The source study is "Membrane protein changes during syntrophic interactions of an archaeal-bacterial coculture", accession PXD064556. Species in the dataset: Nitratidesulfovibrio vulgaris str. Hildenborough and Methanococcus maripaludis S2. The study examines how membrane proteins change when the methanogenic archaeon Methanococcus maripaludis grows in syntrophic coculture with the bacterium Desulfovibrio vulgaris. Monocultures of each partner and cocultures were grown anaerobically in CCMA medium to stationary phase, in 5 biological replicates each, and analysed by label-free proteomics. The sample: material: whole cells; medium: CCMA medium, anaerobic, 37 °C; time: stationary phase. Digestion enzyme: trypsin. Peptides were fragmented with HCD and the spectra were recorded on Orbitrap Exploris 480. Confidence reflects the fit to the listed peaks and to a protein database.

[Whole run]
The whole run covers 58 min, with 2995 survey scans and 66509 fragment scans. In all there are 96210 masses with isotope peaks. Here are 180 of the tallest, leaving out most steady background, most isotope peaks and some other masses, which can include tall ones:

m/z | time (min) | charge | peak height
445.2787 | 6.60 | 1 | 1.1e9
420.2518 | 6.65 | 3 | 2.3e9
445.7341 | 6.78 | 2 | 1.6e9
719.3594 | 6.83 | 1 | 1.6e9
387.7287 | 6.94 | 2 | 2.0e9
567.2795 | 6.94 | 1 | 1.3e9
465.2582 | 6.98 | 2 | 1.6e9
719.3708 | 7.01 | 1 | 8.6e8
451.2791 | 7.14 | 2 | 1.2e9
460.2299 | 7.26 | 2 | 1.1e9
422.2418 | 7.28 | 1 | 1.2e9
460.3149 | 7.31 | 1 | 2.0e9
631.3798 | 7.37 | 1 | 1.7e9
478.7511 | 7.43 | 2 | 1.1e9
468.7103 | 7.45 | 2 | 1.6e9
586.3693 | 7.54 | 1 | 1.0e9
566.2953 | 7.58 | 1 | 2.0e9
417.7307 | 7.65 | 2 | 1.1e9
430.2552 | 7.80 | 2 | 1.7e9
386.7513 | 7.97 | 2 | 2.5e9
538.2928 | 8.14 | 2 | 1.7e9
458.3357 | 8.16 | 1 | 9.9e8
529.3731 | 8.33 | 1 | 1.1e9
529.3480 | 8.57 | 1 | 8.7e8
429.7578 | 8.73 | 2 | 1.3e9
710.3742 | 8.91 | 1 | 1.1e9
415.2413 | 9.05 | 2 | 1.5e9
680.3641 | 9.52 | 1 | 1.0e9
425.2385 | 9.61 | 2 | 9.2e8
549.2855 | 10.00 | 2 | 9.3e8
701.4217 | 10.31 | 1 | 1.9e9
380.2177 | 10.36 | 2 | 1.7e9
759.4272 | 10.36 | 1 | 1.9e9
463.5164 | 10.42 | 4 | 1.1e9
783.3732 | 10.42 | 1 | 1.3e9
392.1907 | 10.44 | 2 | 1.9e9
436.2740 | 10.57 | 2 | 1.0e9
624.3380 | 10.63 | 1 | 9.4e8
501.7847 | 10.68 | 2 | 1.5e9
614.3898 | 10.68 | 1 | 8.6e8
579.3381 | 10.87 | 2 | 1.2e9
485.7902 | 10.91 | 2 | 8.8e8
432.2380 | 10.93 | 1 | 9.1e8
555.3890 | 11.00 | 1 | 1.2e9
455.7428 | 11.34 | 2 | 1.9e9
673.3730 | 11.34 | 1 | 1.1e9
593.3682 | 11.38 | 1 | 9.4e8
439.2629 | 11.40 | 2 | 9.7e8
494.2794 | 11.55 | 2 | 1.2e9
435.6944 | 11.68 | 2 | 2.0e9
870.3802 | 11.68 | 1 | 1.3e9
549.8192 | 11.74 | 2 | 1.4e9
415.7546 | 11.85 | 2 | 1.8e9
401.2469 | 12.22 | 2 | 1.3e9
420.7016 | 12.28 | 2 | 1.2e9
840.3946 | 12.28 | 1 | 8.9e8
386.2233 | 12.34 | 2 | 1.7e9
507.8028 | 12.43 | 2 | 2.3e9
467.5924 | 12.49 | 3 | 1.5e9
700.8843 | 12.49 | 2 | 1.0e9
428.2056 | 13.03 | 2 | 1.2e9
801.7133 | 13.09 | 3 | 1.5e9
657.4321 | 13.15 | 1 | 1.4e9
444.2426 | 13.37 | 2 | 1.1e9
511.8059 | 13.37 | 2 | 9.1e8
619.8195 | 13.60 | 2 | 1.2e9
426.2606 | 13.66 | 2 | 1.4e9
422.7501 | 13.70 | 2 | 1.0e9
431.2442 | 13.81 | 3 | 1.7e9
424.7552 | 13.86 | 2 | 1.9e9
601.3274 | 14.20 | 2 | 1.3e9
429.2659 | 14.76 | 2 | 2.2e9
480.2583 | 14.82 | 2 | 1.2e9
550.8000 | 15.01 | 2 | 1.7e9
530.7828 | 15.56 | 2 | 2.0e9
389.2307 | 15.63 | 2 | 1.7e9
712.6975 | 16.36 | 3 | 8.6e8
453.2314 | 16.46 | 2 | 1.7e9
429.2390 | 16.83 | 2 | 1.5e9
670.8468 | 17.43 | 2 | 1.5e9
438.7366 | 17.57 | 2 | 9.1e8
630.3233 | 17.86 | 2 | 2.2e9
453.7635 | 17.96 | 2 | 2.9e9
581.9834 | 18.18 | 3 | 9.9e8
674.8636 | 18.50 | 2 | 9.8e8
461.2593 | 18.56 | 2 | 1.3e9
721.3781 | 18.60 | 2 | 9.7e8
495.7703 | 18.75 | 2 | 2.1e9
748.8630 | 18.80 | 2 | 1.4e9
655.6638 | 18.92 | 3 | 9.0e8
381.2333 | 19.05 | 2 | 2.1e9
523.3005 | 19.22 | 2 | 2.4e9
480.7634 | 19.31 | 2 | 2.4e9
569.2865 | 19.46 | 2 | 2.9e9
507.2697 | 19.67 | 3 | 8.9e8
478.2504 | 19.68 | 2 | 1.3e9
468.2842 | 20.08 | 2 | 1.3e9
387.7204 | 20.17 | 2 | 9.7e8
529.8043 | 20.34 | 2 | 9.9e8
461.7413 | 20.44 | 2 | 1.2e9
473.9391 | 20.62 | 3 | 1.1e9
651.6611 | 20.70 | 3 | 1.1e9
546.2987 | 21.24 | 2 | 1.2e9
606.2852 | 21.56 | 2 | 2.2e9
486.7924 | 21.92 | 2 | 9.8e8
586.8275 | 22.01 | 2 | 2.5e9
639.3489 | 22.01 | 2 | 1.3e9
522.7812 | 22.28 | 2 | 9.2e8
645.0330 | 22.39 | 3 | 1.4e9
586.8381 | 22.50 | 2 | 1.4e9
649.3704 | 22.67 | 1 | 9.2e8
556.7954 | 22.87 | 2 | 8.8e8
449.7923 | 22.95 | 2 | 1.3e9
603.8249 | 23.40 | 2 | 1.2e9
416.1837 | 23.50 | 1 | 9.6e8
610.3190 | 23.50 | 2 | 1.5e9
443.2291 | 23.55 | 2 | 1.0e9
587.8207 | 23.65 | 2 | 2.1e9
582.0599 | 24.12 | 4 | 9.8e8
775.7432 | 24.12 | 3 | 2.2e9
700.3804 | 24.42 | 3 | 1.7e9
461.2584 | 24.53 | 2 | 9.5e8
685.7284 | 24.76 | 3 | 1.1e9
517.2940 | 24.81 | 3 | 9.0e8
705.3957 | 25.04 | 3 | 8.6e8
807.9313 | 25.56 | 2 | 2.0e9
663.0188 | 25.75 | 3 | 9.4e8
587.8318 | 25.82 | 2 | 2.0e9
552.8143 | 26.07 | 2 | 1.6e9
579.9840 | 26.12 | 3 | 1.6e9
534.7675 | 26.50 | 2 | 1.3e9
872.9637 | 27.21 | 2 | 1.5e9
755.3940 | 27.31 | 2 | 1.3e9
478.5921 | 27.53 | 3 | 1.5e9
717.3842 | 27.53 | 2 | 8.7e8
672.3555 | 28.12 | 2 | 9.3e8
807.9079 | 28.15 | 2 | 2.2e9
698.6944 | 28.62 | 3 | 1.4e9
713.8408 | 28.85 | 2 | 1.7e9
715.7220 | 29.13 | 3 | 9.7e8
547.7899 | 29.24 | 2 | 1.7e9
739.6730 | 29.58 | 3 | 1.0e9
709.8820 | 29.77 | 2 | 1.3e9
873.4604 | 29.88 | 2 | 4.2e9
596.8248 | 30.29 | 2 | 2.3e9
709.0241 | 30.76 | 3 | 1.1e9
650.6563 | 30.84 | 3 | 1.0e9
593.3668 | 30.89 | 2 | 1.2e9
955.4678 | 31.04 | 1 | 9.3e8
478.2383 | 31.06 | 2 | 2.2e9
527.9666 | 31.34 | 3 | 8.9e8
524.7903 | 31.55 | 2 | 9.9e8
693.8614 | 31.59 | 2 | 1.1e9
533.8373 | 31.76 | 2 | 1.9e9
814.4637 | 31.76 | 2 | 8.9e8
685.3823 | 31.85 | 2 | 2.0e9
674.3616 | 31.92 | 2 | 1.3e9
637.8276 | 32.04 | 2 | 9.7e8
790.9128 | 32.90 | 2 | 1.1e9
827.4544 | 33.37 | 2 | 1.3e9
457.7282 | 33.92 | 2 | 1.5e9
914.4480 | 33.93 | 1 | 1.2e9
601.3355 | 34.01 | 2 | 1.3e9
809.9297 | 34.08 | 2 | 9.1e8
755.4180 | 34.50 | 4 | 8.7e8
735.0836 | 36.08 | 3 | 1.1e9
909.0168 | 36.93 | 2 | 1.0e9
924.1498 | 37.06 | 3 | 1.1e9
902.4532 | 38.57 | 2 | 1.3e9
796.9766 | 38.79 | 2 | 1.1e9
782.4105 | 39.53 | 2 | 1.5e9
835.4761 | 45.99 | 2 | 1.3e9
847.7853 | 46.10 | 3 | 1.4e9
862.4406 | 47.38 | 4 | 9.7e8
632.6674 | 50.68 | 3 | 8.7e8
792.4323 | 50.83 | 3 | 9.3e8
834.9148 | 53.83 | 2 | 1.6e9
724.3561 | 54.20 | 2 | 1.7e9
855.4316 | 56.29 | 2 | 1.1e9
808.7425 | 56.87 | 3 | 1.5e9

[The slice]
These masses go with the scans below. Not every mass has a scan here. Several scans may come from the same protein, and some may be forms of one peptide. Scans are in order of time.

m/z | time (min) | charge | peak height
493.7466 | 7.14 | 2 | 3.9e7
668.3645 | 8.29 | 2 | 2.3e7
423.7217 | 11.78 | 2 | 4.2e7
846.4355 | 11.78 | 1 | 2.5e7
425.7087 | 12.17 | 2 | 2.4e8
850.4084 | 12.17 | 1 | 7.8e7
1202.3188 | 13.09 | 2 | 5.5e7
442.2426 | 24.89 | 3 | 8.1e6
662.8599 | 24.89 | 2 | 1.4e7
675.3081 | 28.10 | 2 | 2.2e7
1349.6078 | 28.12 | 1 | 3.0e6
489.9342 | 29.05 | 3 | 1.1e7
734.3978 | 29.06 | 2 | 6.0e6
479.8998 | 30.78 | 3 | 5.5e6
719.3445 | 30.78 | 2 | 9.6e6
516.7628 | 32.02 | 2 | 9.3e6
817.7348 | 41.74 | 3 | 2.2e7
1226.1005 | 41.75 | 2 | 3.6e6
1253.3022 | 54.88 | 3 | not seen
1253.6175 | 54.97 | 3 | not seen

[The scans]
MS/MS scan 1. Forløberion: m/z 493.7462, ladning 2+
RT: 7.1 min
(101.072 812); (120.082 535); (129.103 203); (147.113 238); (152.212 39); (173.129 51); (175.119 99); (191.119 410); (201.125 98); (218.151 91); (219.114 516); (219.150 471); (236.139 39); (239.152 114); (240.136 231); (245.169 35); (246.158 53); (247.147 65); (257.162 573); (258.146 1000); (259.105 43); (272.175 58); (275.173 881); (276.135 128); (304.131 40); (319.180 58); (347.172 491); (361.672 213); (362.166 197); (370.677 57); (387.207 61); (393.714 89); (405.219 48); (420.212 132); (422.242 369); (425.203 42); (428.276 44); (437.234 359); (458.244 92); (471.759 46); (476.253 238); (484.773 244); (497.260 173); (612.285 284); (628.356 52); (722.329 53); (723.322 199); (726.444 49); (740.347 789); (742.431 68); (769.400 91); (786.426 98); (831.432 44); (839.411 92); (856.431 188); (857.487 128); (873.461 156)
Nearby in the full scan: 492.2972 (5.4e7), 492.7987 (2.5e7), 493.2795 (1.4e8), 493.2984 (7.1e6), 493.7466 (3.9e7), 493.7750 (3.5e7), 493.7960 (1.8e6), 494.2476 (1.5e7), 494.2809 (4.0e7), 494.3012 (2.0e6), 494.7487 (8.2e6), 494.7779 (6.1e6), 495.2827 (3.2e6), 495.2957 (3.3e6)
Hits: {"FVQDNHAR": 0.99}
Source protein: dTDP-4-dehydrorhamnose 3,5-epimerase (rfbC, Q72E80, Nitratidesulfovibrio vulgaris)
What each peak is: 101.072 = imm(Q), 120.082 = imm(F), 175.119 = y(1), 219.150 = a(2), 246.158 = y(2), 247.147 = b(2), 361.672 = y(6)-H2O 2+, 362.166 = b(6)-H2O 2+, 370.677 = y(6) 2+, 420.212 = y(7) 2+, 497.260 = y(4), 612.285 = y(5), 722.329 = y(6)-H2O, 723.322 = b(6)-H2O, 740.347 = y(6), 839.411 = y(7)

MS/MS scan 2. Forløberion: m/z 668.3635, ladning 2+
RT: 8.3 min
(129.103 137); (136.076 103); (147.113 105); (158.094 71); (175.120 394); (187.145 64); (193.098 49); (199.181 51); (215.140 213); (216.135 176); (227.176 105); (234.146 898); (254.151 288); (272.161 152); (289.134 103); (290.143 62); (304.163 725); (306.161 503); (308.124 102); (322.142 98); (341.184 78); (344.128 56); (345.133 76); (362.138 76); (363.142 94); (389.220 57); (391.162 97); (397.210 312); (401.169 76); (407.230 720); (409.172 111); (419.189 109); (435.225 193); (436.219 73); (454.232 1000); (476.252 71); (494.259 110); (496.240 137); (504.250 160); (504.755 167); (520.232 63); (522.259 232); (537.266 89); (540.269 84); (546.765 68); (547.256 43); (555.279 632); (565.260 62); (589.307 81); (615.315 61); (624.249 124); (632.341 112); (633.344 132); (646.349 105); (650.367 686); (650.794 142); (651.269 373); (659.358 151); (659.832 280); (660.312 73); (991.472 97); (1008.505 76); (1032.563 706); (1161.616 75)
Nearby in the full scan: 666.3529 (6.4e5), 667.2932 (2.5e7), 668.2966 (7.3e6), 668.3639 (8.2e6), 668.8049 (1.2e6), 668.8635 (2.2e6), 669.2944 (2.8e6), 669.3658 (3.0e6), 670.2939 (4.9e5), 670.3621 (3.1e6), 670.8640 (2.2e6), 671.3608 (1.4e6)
Hits: {"LLTPQAHRDER": 0.99}
Source protein: dTDP-4-dehydrorhamnose 3,5-epimerase (rfbC, Q72E80, Nitratidesulfovibrio vulgaris)
What each peak is: 158.094 = y(1)-NH3, 175.120 = y(1), 199.181 = a(2), 227.176 = b(2), 304.163 = y(2), 419.189 = y(3), 496.240 = y(8)-NH3 2+, 504.755 = y(8) 2+, 546.765 = y(9)-NH3 2+, 555.279 = y(9) 2+, 659.358 = precursor-H2O 2+, 991.472 = y(8)-NH3, 1008.505 = y(8), 1032.563 = b(9), 1161.616 = b(10)

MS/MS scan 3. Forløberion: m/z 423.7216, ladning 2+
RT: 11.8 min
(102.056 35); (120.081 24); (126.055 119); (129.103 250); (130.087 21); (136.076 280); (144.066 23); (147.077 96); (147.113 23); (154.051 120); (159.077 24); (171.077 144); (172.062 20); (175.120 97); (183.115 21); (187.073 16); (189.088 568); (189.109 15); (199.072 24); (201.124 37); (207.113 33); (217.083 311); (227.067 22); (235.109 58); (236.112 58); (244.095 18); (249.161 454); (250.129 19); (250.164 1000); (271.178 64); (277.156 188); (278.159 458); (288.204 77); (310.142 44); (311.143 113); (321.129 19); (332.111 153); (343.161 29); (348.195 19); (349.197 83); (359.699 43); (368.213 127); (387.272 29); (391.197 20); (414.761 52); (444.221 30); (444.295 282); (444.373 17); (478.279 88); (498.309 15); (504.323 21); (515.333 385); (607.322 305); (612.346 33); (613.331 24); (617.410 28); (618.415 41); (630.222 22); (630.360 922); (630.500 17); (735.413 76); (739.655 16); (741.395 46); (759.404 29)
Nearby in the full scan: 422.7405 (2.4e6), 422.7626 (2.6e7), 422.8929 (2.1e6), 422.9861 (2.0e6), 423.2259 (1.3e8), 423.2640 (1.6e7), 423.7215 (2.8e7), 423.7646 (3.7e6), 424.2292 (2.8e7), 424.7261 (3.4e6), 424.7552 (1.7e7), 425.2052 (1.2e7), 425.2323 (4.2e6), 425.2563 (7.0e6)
Hits: {"SEDAGVLR": 0.99}
Source protein: dTDP-4-dehydrorhamnose 3,5-epimerase (rfbC, Q72E80, Nitratidesulfovibrio vulgaris)
What each peak is: 102.056 = imm(E), 175.120 = y(1), 189.088 = a(2), 199.072 = b(2)-H2O, 217.083 = b(2), 244.095 = int DAG, 271.178 = y(2)-NH3, 288.204 = y(2), 332.111 = b(3), 343.161 = int DAGV, 387.272 = y(3), 444.295 = y(4), 498.309 = y(5)-NH3, 515.333 = y(5), 612.346 = y(6)-H2O, 613.331 = y(6)-NH3, 630.360 = y(6), 741.395 = y(7)-H2O, 759.404 = y(7)

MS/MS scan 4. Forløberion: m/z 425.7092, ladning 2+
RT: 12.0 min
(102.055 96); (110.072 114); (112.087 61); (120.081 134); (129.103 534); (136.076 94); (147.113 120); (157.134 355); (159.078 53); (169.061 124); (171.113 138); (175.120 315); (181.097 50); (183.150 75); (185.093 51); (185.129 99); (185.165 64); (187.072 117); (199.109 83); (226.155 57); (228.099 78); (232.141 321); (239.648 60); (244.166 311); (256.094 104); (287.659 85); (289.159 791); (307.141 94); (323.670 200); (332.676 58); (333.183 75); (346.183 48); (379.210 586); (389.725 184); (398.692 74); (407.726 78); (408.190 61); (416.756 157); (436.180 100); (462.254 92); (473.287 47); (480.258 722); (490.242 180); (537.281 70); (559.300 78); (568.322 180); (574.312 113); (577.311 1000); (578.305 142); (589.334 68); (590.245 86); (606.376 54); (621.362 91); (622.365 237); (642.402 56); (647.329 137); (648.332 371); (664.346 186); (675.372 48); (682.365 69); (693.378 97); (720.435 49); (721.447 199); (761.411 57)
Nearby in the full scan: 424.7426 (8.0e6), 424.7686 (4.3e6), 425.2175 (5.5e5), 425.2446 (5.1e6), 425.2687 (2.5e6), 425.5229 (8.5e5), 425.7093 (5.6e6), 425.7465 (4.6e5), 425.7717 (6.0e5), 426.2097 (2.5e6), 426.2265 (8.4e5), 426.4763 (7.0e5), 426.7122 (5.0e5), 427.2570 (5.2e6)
Hits: {"EGSPTFGR": 0.99}
Source protein: dTDP-4-dehydrorhamnose 3,5-epimerase (rfbC, Q72E80, Nitratidesulfovibrio vulgaris)
What each peak is: 102.055 = a(1), 112.087 = imm(R-NH3), 120.081 = imm(F), 159.078 = a(2), 169.061 = b(2)-H2O, 171.113 = int PT-CO, 175.120 = y(1), 181.097 = int PT-H2O, 185.093 = int SP, 187.072 = b(2), 199.109 = int PT, 232.141 = y(2), 256.094 = b(3)-H2O, 289.159 = y(5) 2+, 323.670 = y(6)-H2O 2+, 332.676 = y(6) 2+, 379.210 = y(3), 480.258 = y(4), 559.300 = y(5)-H2O, 577.311 = y(5), 664.346 = y(6)

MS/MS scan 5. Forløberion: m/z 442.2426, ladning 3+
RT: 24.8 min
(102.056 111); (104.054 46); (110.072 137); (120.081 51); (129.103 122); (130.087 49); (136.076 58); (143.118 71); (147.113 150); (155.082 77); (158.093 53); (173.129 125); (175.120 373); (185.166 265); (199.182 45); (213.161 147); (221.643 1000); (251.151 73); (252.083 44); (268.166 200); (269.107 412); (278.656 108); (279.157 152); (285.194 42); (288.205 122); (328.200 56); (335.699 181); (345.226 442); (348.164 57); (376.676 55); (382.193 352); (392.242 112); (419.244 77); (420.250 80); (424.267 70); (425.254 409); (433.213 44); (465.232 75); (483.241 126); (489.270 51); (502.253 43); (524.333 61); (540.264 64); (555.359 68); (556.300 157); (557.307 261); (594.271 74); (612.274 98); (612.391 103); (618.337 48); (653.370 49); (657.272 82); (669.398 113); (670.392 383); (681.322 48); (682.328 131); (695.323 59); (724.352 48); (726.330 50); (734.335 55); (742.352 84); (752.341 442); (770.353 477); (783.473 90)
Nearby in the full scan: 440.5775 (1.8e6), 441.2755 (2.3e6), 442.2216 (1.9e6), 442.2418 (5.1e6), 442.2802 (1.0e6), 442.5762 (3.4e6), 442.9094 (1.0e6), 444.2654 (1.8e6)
Hits: {"MHITETGLPGLR": 0.99}
Source protein: dTDP-4-dehydrorhamnose 3,5-epimerase (rfbC, Q72E80, Nitratidesulfovibrio vulgaris)
What each peak is: 102.056 = imm(E), 104.054 = imm(M), 110.072 = imm(H), 155.082 = int PG, 158.093 = y(1)-NH3, 175.120 = y(1), 221.643 = y(4) 2+, 251.151 = int HI, 268.166 = int GLP, 269.107 = b(2), 288.205 = y(2), 328.200 = y(3)-NH3, 345.226 = y(3), 348.164 = b(6)-H2O 2+, 376.676 = b(7)-H2O 2+, 382.193 = b(3), 424.267 = y(4)-H2O, 425.254 = y(4)-NH3, 433.213 = b(8)-H2O 2+, 465.232 = b(4)-H2O, 483.241 = b(4), 555.359 = y(5), 594.271 = b(5)-H2O, 612.391 = y(6), 695.323 = b(6)-H2O, 752.341 = b(7)-H2O, 770.353 = b(7)

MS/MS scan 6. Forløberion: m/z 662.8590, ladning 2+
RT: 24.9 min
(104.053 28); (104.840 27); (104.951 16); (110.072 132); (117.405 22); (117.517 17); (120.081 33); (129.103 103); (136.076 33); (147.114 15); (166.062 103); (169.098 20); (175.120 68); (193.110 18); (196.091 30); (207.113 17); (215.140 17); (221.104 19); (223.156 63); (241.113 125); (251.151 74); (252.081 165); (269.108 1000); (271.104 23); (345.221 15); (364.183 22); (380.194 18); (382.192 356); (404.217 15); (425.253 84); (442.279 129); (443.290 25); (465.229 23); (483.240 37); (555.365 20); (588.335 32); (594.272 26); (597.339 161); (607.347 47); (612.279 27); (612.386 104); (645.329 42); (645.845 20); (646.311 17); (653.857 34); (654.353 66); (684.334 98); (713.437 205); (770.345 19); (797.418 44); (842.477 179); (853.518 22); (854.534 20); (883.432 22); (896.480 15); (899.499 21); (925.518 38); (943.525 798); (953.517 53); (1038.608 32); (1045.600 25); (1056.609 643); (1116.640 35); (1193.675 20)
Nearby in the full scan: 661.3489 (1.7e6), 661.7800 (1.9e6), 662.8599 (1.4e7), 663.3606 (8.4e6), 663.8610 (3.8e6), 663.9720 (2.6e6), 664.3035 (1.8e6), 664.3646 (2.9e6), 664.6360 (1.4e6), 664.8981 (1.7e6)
Same neutral mass as scan 5, at another charge and at about the same time. Shared peaks include that scan's b(2), b(3), b(4), b(7), y(1), y(5) and y(6).
Hits: {"MHITETGLPGLR": 0.99}
Source protein: dTDP-4-dehydrorhamnose 3,5-epimerase (rfbC, Q72E80, Nitratidesulfovibrio vulgaris)
What each peak is: 104.053 = imm(M), 110.072 = imm(H), 175.120 = y(1), 215.140 = int IT, 223.156 = int HI-CO, 241.113 = a(2), 251.151 = int HI, 269.108 = b(2), 364.183 = b(3)-H2O, 382.192 = b(3), 425.253 = y(4)-NH3, 442.279 = y(4), 465.229 = b(4)-H2O, 483.240 = b(4), 555.365 = y(5), 588.335 = y(11)-H2O 2+, 594.272 = b(5)-H2O, 597.339 = y(11) 2+, 612.279 = b(5), 612.386 = y(6), 653.857 = precursor-H2O 2+, 654.353 = precursor-NH3 2+, 713.437 = y(7), 770.345 = b(7), 842.477 = y(8), 883.432 = b(8), 925.518 = y(9)-H2O, 943.525 = y(9), 1038.608 = y(10)-H2O, 1056.609 = y(10), 1193.675 = y(11)

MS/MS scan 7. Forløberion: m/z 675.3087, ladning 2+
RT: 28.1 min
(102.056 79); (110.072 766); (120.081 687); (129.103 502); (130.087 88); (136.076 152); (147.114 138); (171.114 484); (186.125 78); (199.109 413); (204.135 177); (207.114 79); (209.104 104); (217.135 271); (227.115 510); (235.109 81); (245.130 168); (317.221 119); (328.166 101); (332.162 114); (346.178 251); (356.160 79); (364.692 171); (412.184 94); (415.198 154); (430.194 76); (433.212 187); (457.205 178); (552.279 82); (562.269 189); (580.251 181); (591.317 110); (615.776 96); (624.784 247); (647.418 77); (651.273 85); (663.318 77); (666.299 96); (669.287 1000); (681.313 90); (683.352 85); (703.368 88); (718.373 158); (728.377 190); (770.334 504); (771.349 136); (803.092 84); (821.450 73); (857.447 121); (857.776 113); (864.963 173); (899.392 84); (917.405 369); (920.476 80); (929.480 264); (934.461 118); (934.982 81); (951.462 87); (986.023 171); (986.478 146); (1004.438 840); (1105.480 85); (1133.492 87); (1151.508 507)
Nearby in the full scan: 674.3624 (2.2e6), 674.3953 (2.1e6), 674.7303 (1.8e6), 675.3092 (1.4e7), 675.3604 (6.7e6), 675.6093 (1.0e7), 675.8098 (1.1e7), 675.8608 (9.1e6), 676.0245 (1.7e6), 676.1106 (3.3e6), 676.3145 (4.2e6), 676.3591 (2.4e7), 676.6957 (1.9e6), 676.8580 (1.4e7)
Hits: {"TPFSFTPDTEHA": 0.99}
Source protein: dTDP-4-dehydrorhamnose 3,5-epimerase (rfbC, Q72E80, Nitratidesulfovibrio vulgaris)
What each peak is: 102.056 = imm(E), 110.072 = imm(H), 120.081 = imm(F), 171.114 = a(2), 199.109 = b(2), 207.114 = int FS-CO, 209.104 = y(2)-H2O, 217.135 = int PF-CO, 227.115 = y(2), 235.109 = int FS, 245.130 = int PF, 328.166 = b(3)-H2O, 332.162 = int PFS, 346.178 = b(3), 356.160 = y(3), 415.198 = b(4)-H2O, 433.212 = b(4), 457.205 = y(4), 562.269 = b(5)-H2O, 615.776 = y(11)-H2O 2+, 624.784 = y(11) 2+, 651.273 = y(6)-H2O, 663.318 = b(6)-H2O, 666.299 = precursor-H2O 2+, 669.287 = y(6), 770.334 = y(7), 899.392 = y(8)-H2O, 917.405 = y(8), 1004.438 = y(9), 1105.480 = b(10)-H2O, 1133.492 = y(10)-H2O, 1151.508 = y(10)
Probable second peptide in the scan: KYDLAHIESGAIFREHIGGGTELGK, 4+, precursor 675.36. Ions: 147.114 = y(1), 204.135 = y(2), 317.221 = y(3), 591.317 = b(5), 718.373 = y(8), 728.377 = b(6)

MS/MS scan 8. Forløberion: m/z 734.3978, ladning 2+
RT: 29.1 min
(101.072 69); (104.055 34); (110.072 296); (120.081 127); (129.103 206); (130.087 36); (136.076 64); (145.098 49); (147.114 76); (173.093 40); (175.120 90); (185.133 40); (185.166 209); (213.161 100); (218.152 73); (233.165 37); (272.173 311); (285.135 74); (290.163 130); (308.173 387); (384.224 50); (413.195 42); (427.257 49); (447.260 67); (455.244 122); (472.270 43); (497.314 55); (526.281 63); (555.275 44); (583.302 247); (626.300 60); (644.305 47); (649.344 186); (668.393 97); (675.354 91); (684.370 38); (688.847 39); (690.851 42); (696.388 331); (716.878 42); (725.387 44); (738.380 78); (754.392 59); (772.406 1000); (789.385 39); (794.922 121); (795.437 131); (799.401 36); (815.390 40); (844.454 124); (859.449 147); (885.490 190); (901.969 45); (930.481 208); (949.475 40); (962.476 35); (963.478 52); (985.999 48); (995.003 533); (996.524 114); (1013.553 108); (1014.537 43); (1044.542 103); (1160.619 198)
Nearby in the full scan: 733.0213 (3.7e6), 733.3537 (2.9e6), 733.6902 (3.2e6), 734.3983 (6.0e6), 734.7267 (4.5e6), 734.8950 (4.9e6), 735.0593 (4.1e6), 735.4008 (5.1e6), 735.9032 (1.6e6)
Hits: {"GLHFQLPPMTQAK": 0.99}
Source protein: dTDP-4-dehydrorhamnose 3,5-epimerase (rfbC, Q72E80, Nitratidesulfovibrio vulgaris)
What each peak is: 101.072 = imm(Q), 104.055 = imm(M), 110.072 = imm(H), 120.081 = imm(F), 129.103 = y(1)-H2O, 130.087 = y(1)-NH3, 147.114 = y(1), 218.152 = y(2), 285.135 = int HF, 290.163 = b(3)-H2O, 308.173 = b(3), 413.195 = int HFQ, 447.260 = y(4), 455.244 = b(4), 526.281 = int LHFQ, 583.302 = b(5), 626.300 = int PPMTQA, 649.344 = y(11) 2+, 668.393 = a(6), 675.354 = y(6), 696.388 = b(6), 725.387 = precursor-H2O 2+, 754.392 = y(7)-H2O, 772.406 = y(7), 885.490 = y(8), 996.524 = y(9)-NH3, 1013.553 = y(9), 1160.619 = y(10)

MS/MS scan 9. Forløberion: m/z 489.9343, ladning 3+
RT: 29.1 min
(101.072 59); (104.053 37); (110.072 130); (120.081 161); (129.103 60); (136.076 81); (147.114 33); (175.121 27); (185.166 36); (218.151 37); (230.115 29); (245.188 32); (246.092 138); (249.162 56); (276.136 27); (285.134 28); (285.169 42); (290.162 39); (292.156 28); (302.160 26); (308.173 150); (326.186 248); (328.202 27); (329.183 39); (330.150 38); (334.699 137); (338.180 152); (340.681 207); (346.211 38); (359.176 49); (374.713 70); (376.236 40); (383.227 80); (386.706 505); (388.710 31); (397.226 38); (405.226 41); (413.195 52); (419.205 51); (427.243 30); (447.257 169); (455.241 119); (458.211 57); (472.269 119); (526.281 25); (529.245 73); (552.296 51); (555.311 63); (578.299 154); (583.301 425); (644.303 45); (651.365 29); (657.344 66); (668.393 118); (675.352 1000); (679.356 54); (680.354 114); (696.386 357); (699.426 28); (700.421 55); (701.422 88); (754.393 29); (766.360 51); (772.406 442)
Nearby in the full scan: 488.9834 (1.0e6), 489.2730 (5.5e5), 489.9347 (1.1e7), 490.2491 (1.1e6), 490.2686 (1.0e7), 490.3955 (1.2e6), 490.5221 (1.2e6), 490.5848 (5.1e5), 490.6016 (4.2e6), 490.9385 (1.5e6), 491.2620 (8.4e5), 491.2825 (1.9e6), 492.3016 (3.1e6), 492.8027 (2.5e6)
The same neutral mass as scan 8, in a different charge state and at about the same time. Recurring here: scan 8's b(4), b(5), b(6), y(1), y(2), y(4), y(6) and y(7).
Hits: {"GLHFQLPPMTQAK": 0.99}
Source protein: dTDP-4-dehydrorhamnose 3,5-epimerase (rfbC, Q72E80, Nitratidesulfovibrio vulgaris)
What each peak is: 101.072 = imm(Q), 104.053 = imm(M), 110.072 = imm(H), 120.081 = imm(F), 129.103 = y(1)-H2O, 147.114 = y(1), 218.151 = y(2), 230.115 = int TQ, 276.136 = int FQ, 285.134 = int HF, 290.162 = b(3)-H2O, 292.156 = b(5) 2+, 308.173 = b(3), 328.202 = y(3)-H2O, 329.183 = y(3)-NH3, 330.150 = int PMT, 338.180 = y(6) 2+, 346.211 = y(3), 386.706 = y(7) 2+, 388.710 = b(7)-NH3 2+, 397.226 = b(7) 2+, 413.195 = int HFQ, 447.257 = y(4), 455.241 = b(4), 458.211 = int PMTQ, 526.281 = int LHFQ, 529.245 = int PMTQA, 578.299 = y(5), 583.301 = b(5), 657.344 = y(6)-H2O, 668.393 = a(6), 675.352 = y(6), 679.356 = b(6)-NH3, 696.386 = b(6), 754.393 = y(7)-H2O, 772.406 = y(7)

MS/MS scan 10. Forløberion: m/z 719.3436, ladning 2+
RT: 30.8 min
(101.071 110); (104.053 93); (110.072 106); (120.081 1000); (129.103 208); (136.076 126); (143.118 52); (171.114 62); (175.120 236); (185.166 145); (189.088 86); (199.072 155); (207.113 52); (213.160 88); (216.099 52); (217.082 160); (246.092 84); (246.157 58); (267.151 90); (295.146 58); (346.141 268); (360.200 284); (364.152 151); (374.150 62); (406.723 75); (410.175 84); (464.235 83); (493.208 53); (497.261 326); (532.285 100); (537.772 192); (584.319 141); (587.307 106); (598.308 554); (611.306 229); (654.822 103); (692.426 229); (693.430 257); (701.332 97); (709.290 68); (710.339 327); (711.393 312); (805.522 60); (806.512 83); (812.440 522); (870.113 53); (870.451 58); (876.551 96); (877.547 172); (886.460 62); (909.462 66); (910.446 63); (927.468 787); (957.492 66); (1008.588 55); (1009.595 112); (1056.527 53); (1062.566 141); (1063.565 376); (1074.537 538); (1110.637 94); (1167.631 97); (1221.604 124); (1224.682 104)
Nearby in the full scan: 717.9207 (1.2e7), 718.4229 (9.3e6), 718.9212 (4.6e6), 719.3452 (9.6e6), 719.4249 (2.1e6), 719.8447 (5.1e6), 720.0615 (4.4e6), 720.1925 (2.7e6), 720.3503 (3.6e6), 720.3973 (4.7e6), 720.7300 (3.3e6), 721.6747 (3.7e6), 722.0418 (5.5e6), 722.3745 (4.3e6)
Hits: {"ESFFDTLTHGQR": 0.99}
Source protein: dTDP-4-dehydrorhamnose 3,5-epimerase (rfbC, Q72E80, Nitratidesulfovibrio vulgaris)
What each peak is: 101.071 = imm(Q), 110.072 = imm(H), 120.081 = imm(F), 175.120 = y(1), 189.088 = a(2), 199.072 = b(2)-H2O, 217.082 = b(2), 267.151 = int FF-CO, 295.146 = int FF, 346.141 = b(3)-H2O, 360.200 = y(3), 364.152 = b(3), 406.723 = y(7) 2+, 410.175 = int FFD, 464.235 = y(8) 2+, 493.208 = b(4)-H2O, 497.261 = y(4), 537.772 = y(9) 2+, 598.308 = y(5), 611.306 = y(10) 2+, 654.822 = y(11) 2+, 709.290 = b(6)-H2O, 710.339 = precursor-H2O 2+, 711.393 = y(6), 812.440 = y(7), 909.462 = y(8)-H2O, 910.446 = y(8)-NH3, 927.468 = y(8), 1056.527 = y(9)-H2O, 1074.537 = y(9), 1221.604 = y(10)

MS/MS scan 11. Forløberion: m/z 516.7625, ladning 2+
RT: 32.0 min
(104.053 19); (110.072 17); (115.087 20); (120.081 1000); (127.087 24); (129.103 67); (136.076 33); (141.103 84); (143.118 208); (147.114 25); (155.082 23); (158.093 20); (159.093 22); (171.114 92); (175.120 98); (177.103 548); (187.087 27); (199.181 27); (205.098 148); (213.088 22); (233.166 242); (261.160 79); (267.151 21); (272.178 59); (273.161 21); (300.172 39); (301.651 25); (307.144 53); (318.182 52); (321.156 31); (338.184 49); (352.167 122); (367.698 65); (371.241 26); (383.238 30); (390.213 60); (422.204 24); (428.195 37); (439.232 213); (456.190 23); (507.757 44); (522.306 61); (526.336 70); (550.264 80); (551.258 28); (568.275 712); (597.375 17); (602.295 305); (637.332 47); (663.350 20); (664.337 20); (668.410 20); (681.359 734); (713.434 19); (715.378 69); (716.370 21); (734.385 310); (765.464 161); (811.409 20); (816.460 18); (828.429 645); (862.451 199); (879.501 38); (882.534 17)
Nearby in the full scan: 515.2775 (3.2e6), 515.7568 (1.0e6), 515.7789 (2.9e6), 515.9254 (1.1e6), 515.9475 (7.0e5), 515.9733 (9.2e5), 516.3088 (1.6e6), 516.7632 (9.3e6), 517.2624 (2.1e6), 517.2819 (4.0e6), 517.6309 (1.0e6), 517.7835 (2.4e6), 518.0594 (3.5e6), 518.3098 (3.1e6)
Hits: {"GFFLETYR": 0.99}
Source protein: dTDP-4-dehydrorhamnose 3,5-epimerase (rfbC, Q72E80, Nitratidesulfovibrio vulgaris)
What each peak is: 120.081 = imm(F), 136.076 = imm(Y), 158.093 = y(1)-NH3, 175.120 = y(1), 177.103 = a(2), 187.087 = b(2)-H2O, 205.098 = b(2), 233.166 = int FL-CO, 261.160 = int FL, 321.156 = y(2)-NH3, 338.184 = y(2), 352.167 = b(3), 422.204 = y(3)-NH3, 439.232 = y(3), 507.757 = precursor-H2O 2+, 550.264 = y(4)-H2O, 568.275 = y(4), 663.350 = y(5)-H2O, 664.337 = y(5)-NH3, 681.359 = y(5), 811.409 = y(6)-NH3, 828.429 = y(6)

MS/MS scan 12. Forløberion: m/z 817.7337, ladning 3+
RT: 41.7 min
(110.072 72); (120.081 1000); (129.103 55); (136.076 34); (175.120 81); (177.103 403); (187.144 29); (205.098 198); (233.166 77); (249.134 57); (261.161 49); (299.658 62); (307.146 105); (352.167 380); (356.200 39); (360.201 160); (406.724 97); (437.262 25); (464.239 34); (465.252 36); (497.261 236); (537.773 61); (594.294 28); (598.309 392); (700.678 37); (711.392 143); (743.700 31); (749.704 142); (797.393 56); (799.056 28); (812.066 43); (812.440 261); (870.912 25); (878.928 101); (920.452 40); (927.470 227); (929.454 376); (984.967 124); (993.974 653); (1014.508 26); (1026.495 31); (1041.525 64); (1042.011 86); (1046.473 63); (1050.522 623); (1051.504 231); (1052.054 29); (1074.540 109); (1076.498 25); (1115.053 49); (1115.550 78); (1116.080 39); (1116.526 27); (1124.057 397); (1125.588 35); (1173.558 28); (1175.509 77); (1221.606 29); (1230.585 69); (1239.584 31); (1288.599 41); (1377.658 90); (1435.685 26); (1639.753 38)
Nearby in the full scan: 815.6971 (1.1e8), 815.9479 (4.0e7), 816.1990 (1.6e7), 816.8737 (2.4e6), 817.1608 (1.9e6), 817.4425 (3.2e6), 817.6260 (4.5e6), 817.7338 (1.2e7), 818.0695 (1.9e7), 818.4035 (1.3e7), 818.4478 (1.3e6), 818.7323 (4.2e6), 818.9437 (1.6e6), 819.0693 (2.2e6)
Against scan 10, this peptide measures about 1013.51 Da heavier. Shared peaks include that scan's y(6), y(7), y(7) 2+, y(8), y(8) 2+, y(9), y(9) 2+ and y(10). Shifted by that mass: that scan's b(2) to 1230.585 (b(10) here), b(3) to 1377.658 (b(11) here).
Hits: {"GFFLETYRESFFDTLTHGQR": 0.99}
Source protein: dTDP-4-dehydrorhamnose 3,5-epimerase (rfbC, Q72E80, Nitratidesulfovibrio vulgaris)
What each peak is: 110.072 = imm(H), 120.081 = imm(F), 136.076 = imm(Y), 175.120 = y(1), 177.103 = a(2), 205.098 = b(2), 233.166 = int FL-CO, 249.134 = y(4) 2+, 261.161 = int FL, 299.658 = y(5) 2+, 352.167 = b(3), 356.200 = y(6) 2+, 360.201 = y(3), 406.724 = y(7) 2+, 464.239 = y(8) 2+, 465.252 = b(4), 497.261 = y(4), 537.773 = y(9) 2+, 594.294 = b(5), 598.309 = y(5), 700.678 = y(17) 3+, 711.392 = y(6), 749.704 = y(18) 3+, 797.393 = y(13) 2+, 812.440 = y(7), 870.912 = b(14) 2+, 878.928 = y(14) 2+, 920.452 = y(15)-H2O 2+, 927.470 = y(8), 929.454 = y(15) 2+, 984.967 = y(16)-H2O 2+, 993.974 = y(16) 2+, 1014.508 = b(8), 1042.011 = y(17)-NH3 2+, 1050.522 = y(17) 2+, 1074.540 = y(9), 1115.053 = y(18)-H2O 2+, 1115.550 = y(18)-H2O 2+ iso1, 1124.057 = y(18) 2+, 1221.606 = y(10), 1230.585 = b(10), 1377.658 = b(11), 1639.753 = b(13)

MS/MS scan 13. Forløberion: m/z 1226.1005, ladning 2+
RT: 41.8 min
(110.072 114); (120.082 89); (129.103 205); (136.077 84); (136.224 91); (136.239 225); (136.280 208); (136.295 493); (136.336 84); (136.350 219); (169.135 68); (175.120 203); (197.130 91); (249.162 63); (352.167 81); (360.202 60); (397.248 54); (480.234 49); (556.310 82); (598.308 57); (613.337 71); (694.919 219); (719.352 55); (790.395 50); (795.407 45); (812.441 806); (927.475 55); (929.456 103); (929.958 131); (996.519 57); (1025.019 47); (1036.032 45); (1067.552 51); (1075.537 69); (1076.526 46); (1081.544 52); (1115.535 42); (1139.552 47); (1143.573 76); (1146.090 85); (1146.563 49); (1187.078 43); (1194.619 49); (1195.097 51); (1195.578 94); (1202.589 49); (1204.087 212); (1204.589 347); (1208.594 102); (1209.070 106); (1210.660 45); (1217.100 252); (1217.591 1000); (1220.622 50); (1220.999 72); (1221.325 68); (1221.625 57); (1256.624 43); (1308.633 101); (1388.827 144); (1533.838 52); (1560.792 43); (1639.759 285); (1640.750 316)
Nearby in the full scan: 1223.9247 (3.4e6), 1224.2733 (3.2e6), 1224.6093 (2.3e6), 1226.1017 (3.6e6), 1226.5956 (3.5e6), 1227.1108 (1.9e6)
Same neutral mass as scan 12, at another charge and at about the same time. Shared peaks include that scan's b(13), y(1), y(3), y(5), y(7), y(8), y(10) and y(15) 2+.
Hits: {"GFFLETYRESFFDTLTHGQR": 0.99}
Source protein: dTDP-4-dehydrorhamnose 3,5-epimerase (rfbC, Q72E80, Nitratidesulfovibrio vulgaris)
What each peak is: 110.072 = imm(H), 120.082 = imm(F), 136.077 = imm(Y), 175.120 = y(1), 352.167 = b(3), 360.202 = y(3), 480.234 = y(4)-NH3, 598.308 = y(5), 719.352 = y(12) 2+, 795.407 = y(7)-NH3, 812.441 = y(7), 927.475 = y(8), 929.456 = y(15) 2+, 929.958 = y(15) 2+ iso1, 996.519 = b(8)-H2O, 1115.535 = y(18)-NH3 2+, 1143.573 = b(9), 1204.589 = y(10)-NH3, 1217.100 = precursor-H2O 2+, 1217.591 = precursor-NH3 2+, 1221.625 = y(10), 1308.633 = y(11), 1639.759 = b(13), 1640.750 = b(13) iso1

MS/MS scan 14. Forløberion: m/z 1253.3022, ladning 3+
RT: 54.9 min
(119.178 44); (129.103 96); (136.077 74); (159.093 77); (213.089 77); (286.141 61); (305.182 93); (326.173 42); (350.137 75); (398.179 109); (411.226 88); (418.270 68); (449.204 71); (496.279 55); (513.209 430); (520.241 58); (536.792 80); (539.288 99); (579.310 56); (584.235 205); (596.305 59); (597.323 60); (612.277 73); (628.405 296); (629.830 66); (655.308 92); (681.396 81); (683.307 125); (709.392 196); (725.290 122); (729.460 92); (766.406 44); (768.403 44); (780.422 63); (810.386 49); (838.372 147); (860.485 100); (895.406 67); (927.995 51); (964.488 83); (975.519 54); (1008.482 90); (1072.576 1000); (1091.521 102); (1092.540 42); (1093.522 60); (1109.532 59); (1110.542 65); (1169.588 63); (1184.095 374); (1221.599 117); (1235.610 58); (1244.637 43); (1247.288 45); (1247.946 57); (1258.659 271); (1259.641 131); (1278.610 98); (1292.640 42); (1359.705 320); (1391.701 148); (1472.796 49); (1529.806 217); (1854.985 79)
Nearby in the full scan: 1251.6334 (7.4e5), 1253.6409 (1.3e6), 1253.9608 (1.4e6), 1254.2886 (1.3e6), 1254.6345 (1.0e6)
Hits: {"VDAYYAPALEQGLPWNDPDIGITWPDMTPILSAK": 0.99}
Source protein: dTDP-4-dehydrorhamnose 3,5-epimerase (rfbC, Q72E80, Nitratidesulfovibrio vulgaris)
What each peak is: 129.103 = y(1)-H2O, 136.077 = imm(Y), 159.093 = imm(W), 213.089 = int DP, 286.141 = b(3), 305.182 = y(3), 326.173 = int PDI, 350.137 = int DAY, 411.226 = int PALE, 418.270 = y(4), 449.204 = b(4), 496.279 = int PDIGI, 513.209 = int PWND, 536.792 = y(10) 2+, 539.288 = int PALEQ, 596.305 = int PALEQG, 612.277 = b(5), 628.405 = y(6), 629.830 = y(11) 2+, 655.308 = a(6), 683.307 = b(6), 725.290 = int PWNDPD, 729.460 = y(7), 860.485 = y(8), 927.995 = y(17) 2+, 964.488 = b(9), 975.519 = y(9), 1072.576 = y(10), 1093.522 = b(10), 1184.095 = y(21) 2+, 1221.599 = b(11), 1247.288 = precursor-H2O 3+, 1258.659 = y(11), 1278.610 = b(12), 1359.705 = y(12), 1391.701 = b(13), 1472.796 = y(13), 1529.806 = y(14), 1854.985 = y(17)

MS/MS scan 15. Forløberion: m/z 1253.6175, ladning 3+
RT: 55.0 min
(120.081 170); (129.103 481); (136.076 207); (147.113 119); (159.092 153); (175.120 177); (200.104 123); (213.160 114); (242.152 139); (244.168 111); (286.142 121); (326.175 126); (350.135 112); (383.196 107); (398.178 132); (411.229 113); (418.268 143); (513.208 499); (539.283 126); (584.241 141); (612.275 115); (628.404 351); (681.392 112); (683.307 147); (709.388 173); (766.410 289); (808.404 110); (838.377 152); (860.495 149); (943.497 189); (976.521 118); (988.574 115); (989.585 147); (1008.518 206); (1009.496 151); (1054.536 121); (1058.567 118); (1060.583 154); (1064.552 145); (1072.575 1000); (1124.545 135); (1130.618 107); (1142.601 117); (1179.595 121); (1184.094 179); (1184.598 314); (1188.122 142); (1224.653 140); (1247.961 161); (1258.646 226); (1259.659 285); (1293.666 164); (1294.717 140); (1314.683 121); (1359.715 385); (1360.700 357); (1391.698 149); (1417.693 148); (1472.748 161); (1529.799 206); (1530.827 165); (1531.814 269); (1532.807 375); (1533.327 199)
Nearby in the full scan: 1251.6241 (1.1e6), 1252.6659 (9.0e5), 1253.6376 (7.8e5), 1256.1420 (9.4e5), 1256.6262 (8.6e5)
Hits: {"VDAYYAPALEQGLPWN[Deamidated]DPDIGITWPDMTPILSAK": 0.45, "VDAYYAPALEQGLPWNDPDIGITWPDMTPILSAK selected as M+1": 0.40, "something else": 0.15}
Source protein: dTDP-4-dehydrorhamnose 3,5-epimerase (rfbC, Q72E80, Nitratidesulfovibrio vulgaris)
What each peak is for the first candidate: 129.103 = y(1)-H2O, 136.076 = imm(Y), 147.113 = y(1), 159.092 = imm(W), 286.142 = b(3), 326.175 = int PDI, 350.135 = int DAY, 383.196 = int PDIG, 411.229 = int PALE, 418.268 = y(4), 539.283 = int PALEQ, 612.275 = b(5), 628.404 = y(6), 683.307 = b(6), 860.495 = y(8), 1072.575 = y(10), 1184.598 = y(21) 2+, 1247.961 = precursor-NH3 3+, 1258.646 = y(11), 1259.659 = y(11) iso1, 1359.715 = y(12), 1391.698 = b(13), 1529.799 = y(14)

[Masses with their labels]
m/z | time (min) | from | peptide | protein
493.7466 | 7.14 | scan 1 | FVQDNHAR | rfbC
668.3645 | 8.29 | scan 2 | LLTPQAHRDER | rfbC
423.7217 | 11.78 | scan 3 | SEDAGVLR | rfbC
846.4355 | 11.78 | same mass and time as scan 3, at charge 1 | SEDAGVLR | rfbC
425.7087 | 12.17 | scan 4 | EGSPTFGR | rfbC
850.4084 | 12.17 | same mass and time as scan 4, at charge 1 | EGSPTFGR | rfbC
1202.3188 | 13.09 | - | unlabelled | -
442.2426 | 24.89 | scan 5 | MHITETGLPGLR | rfbC
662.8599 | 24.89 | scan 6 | MHITETGLPGLR | rfbC
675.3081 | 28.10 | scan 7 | TPFSFTPDTEHA | rfbC
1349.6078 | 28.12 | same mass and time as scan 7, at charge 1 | TPFSFTPDTEHA | rfbC
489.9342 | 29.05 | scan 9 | GLHFQLPPMTQAK | rfbC
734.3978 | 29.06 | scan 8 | GLHFQLPPMTQAK | rfbC
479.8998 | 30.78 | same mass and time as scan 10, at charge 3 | ESFFDTLTHGQR | rfbC
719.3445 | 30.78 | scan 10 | ESFFDTLTHGQR | rfbC
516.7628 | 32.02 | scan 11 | GFFLETYR | rfbC
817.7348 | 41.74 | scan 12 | GFFLETYRESFFDTLTHGQR | rfbC
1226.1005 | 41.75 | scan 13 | GFFLETYRESFFDTLTHGQR | rfbC
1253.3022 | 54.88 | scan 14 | VDAYYAPALEQGLPWNDPDIGITWPDMTPILSAK | rfbC
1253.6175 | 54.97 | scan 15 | VDAYYAPALEQGLPWN[Deamidated]DPDIGITWPDMTPILSAK (uncertain) | rfbC

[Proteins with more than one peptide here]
- Scans 1, 2, 3, 4, 5, 6, 7, 8, 9, 10, 11, 12, 13, 14 and 15: 11 peptides of dTDP-4-dehydrorhamnose 3,5-epimerase (rfbC, Q72E80, Nitratidesulfovibrio vulgaris). These scans cover residues 1-72, 90-97, 134-167 and 179-190 of its 190 residues.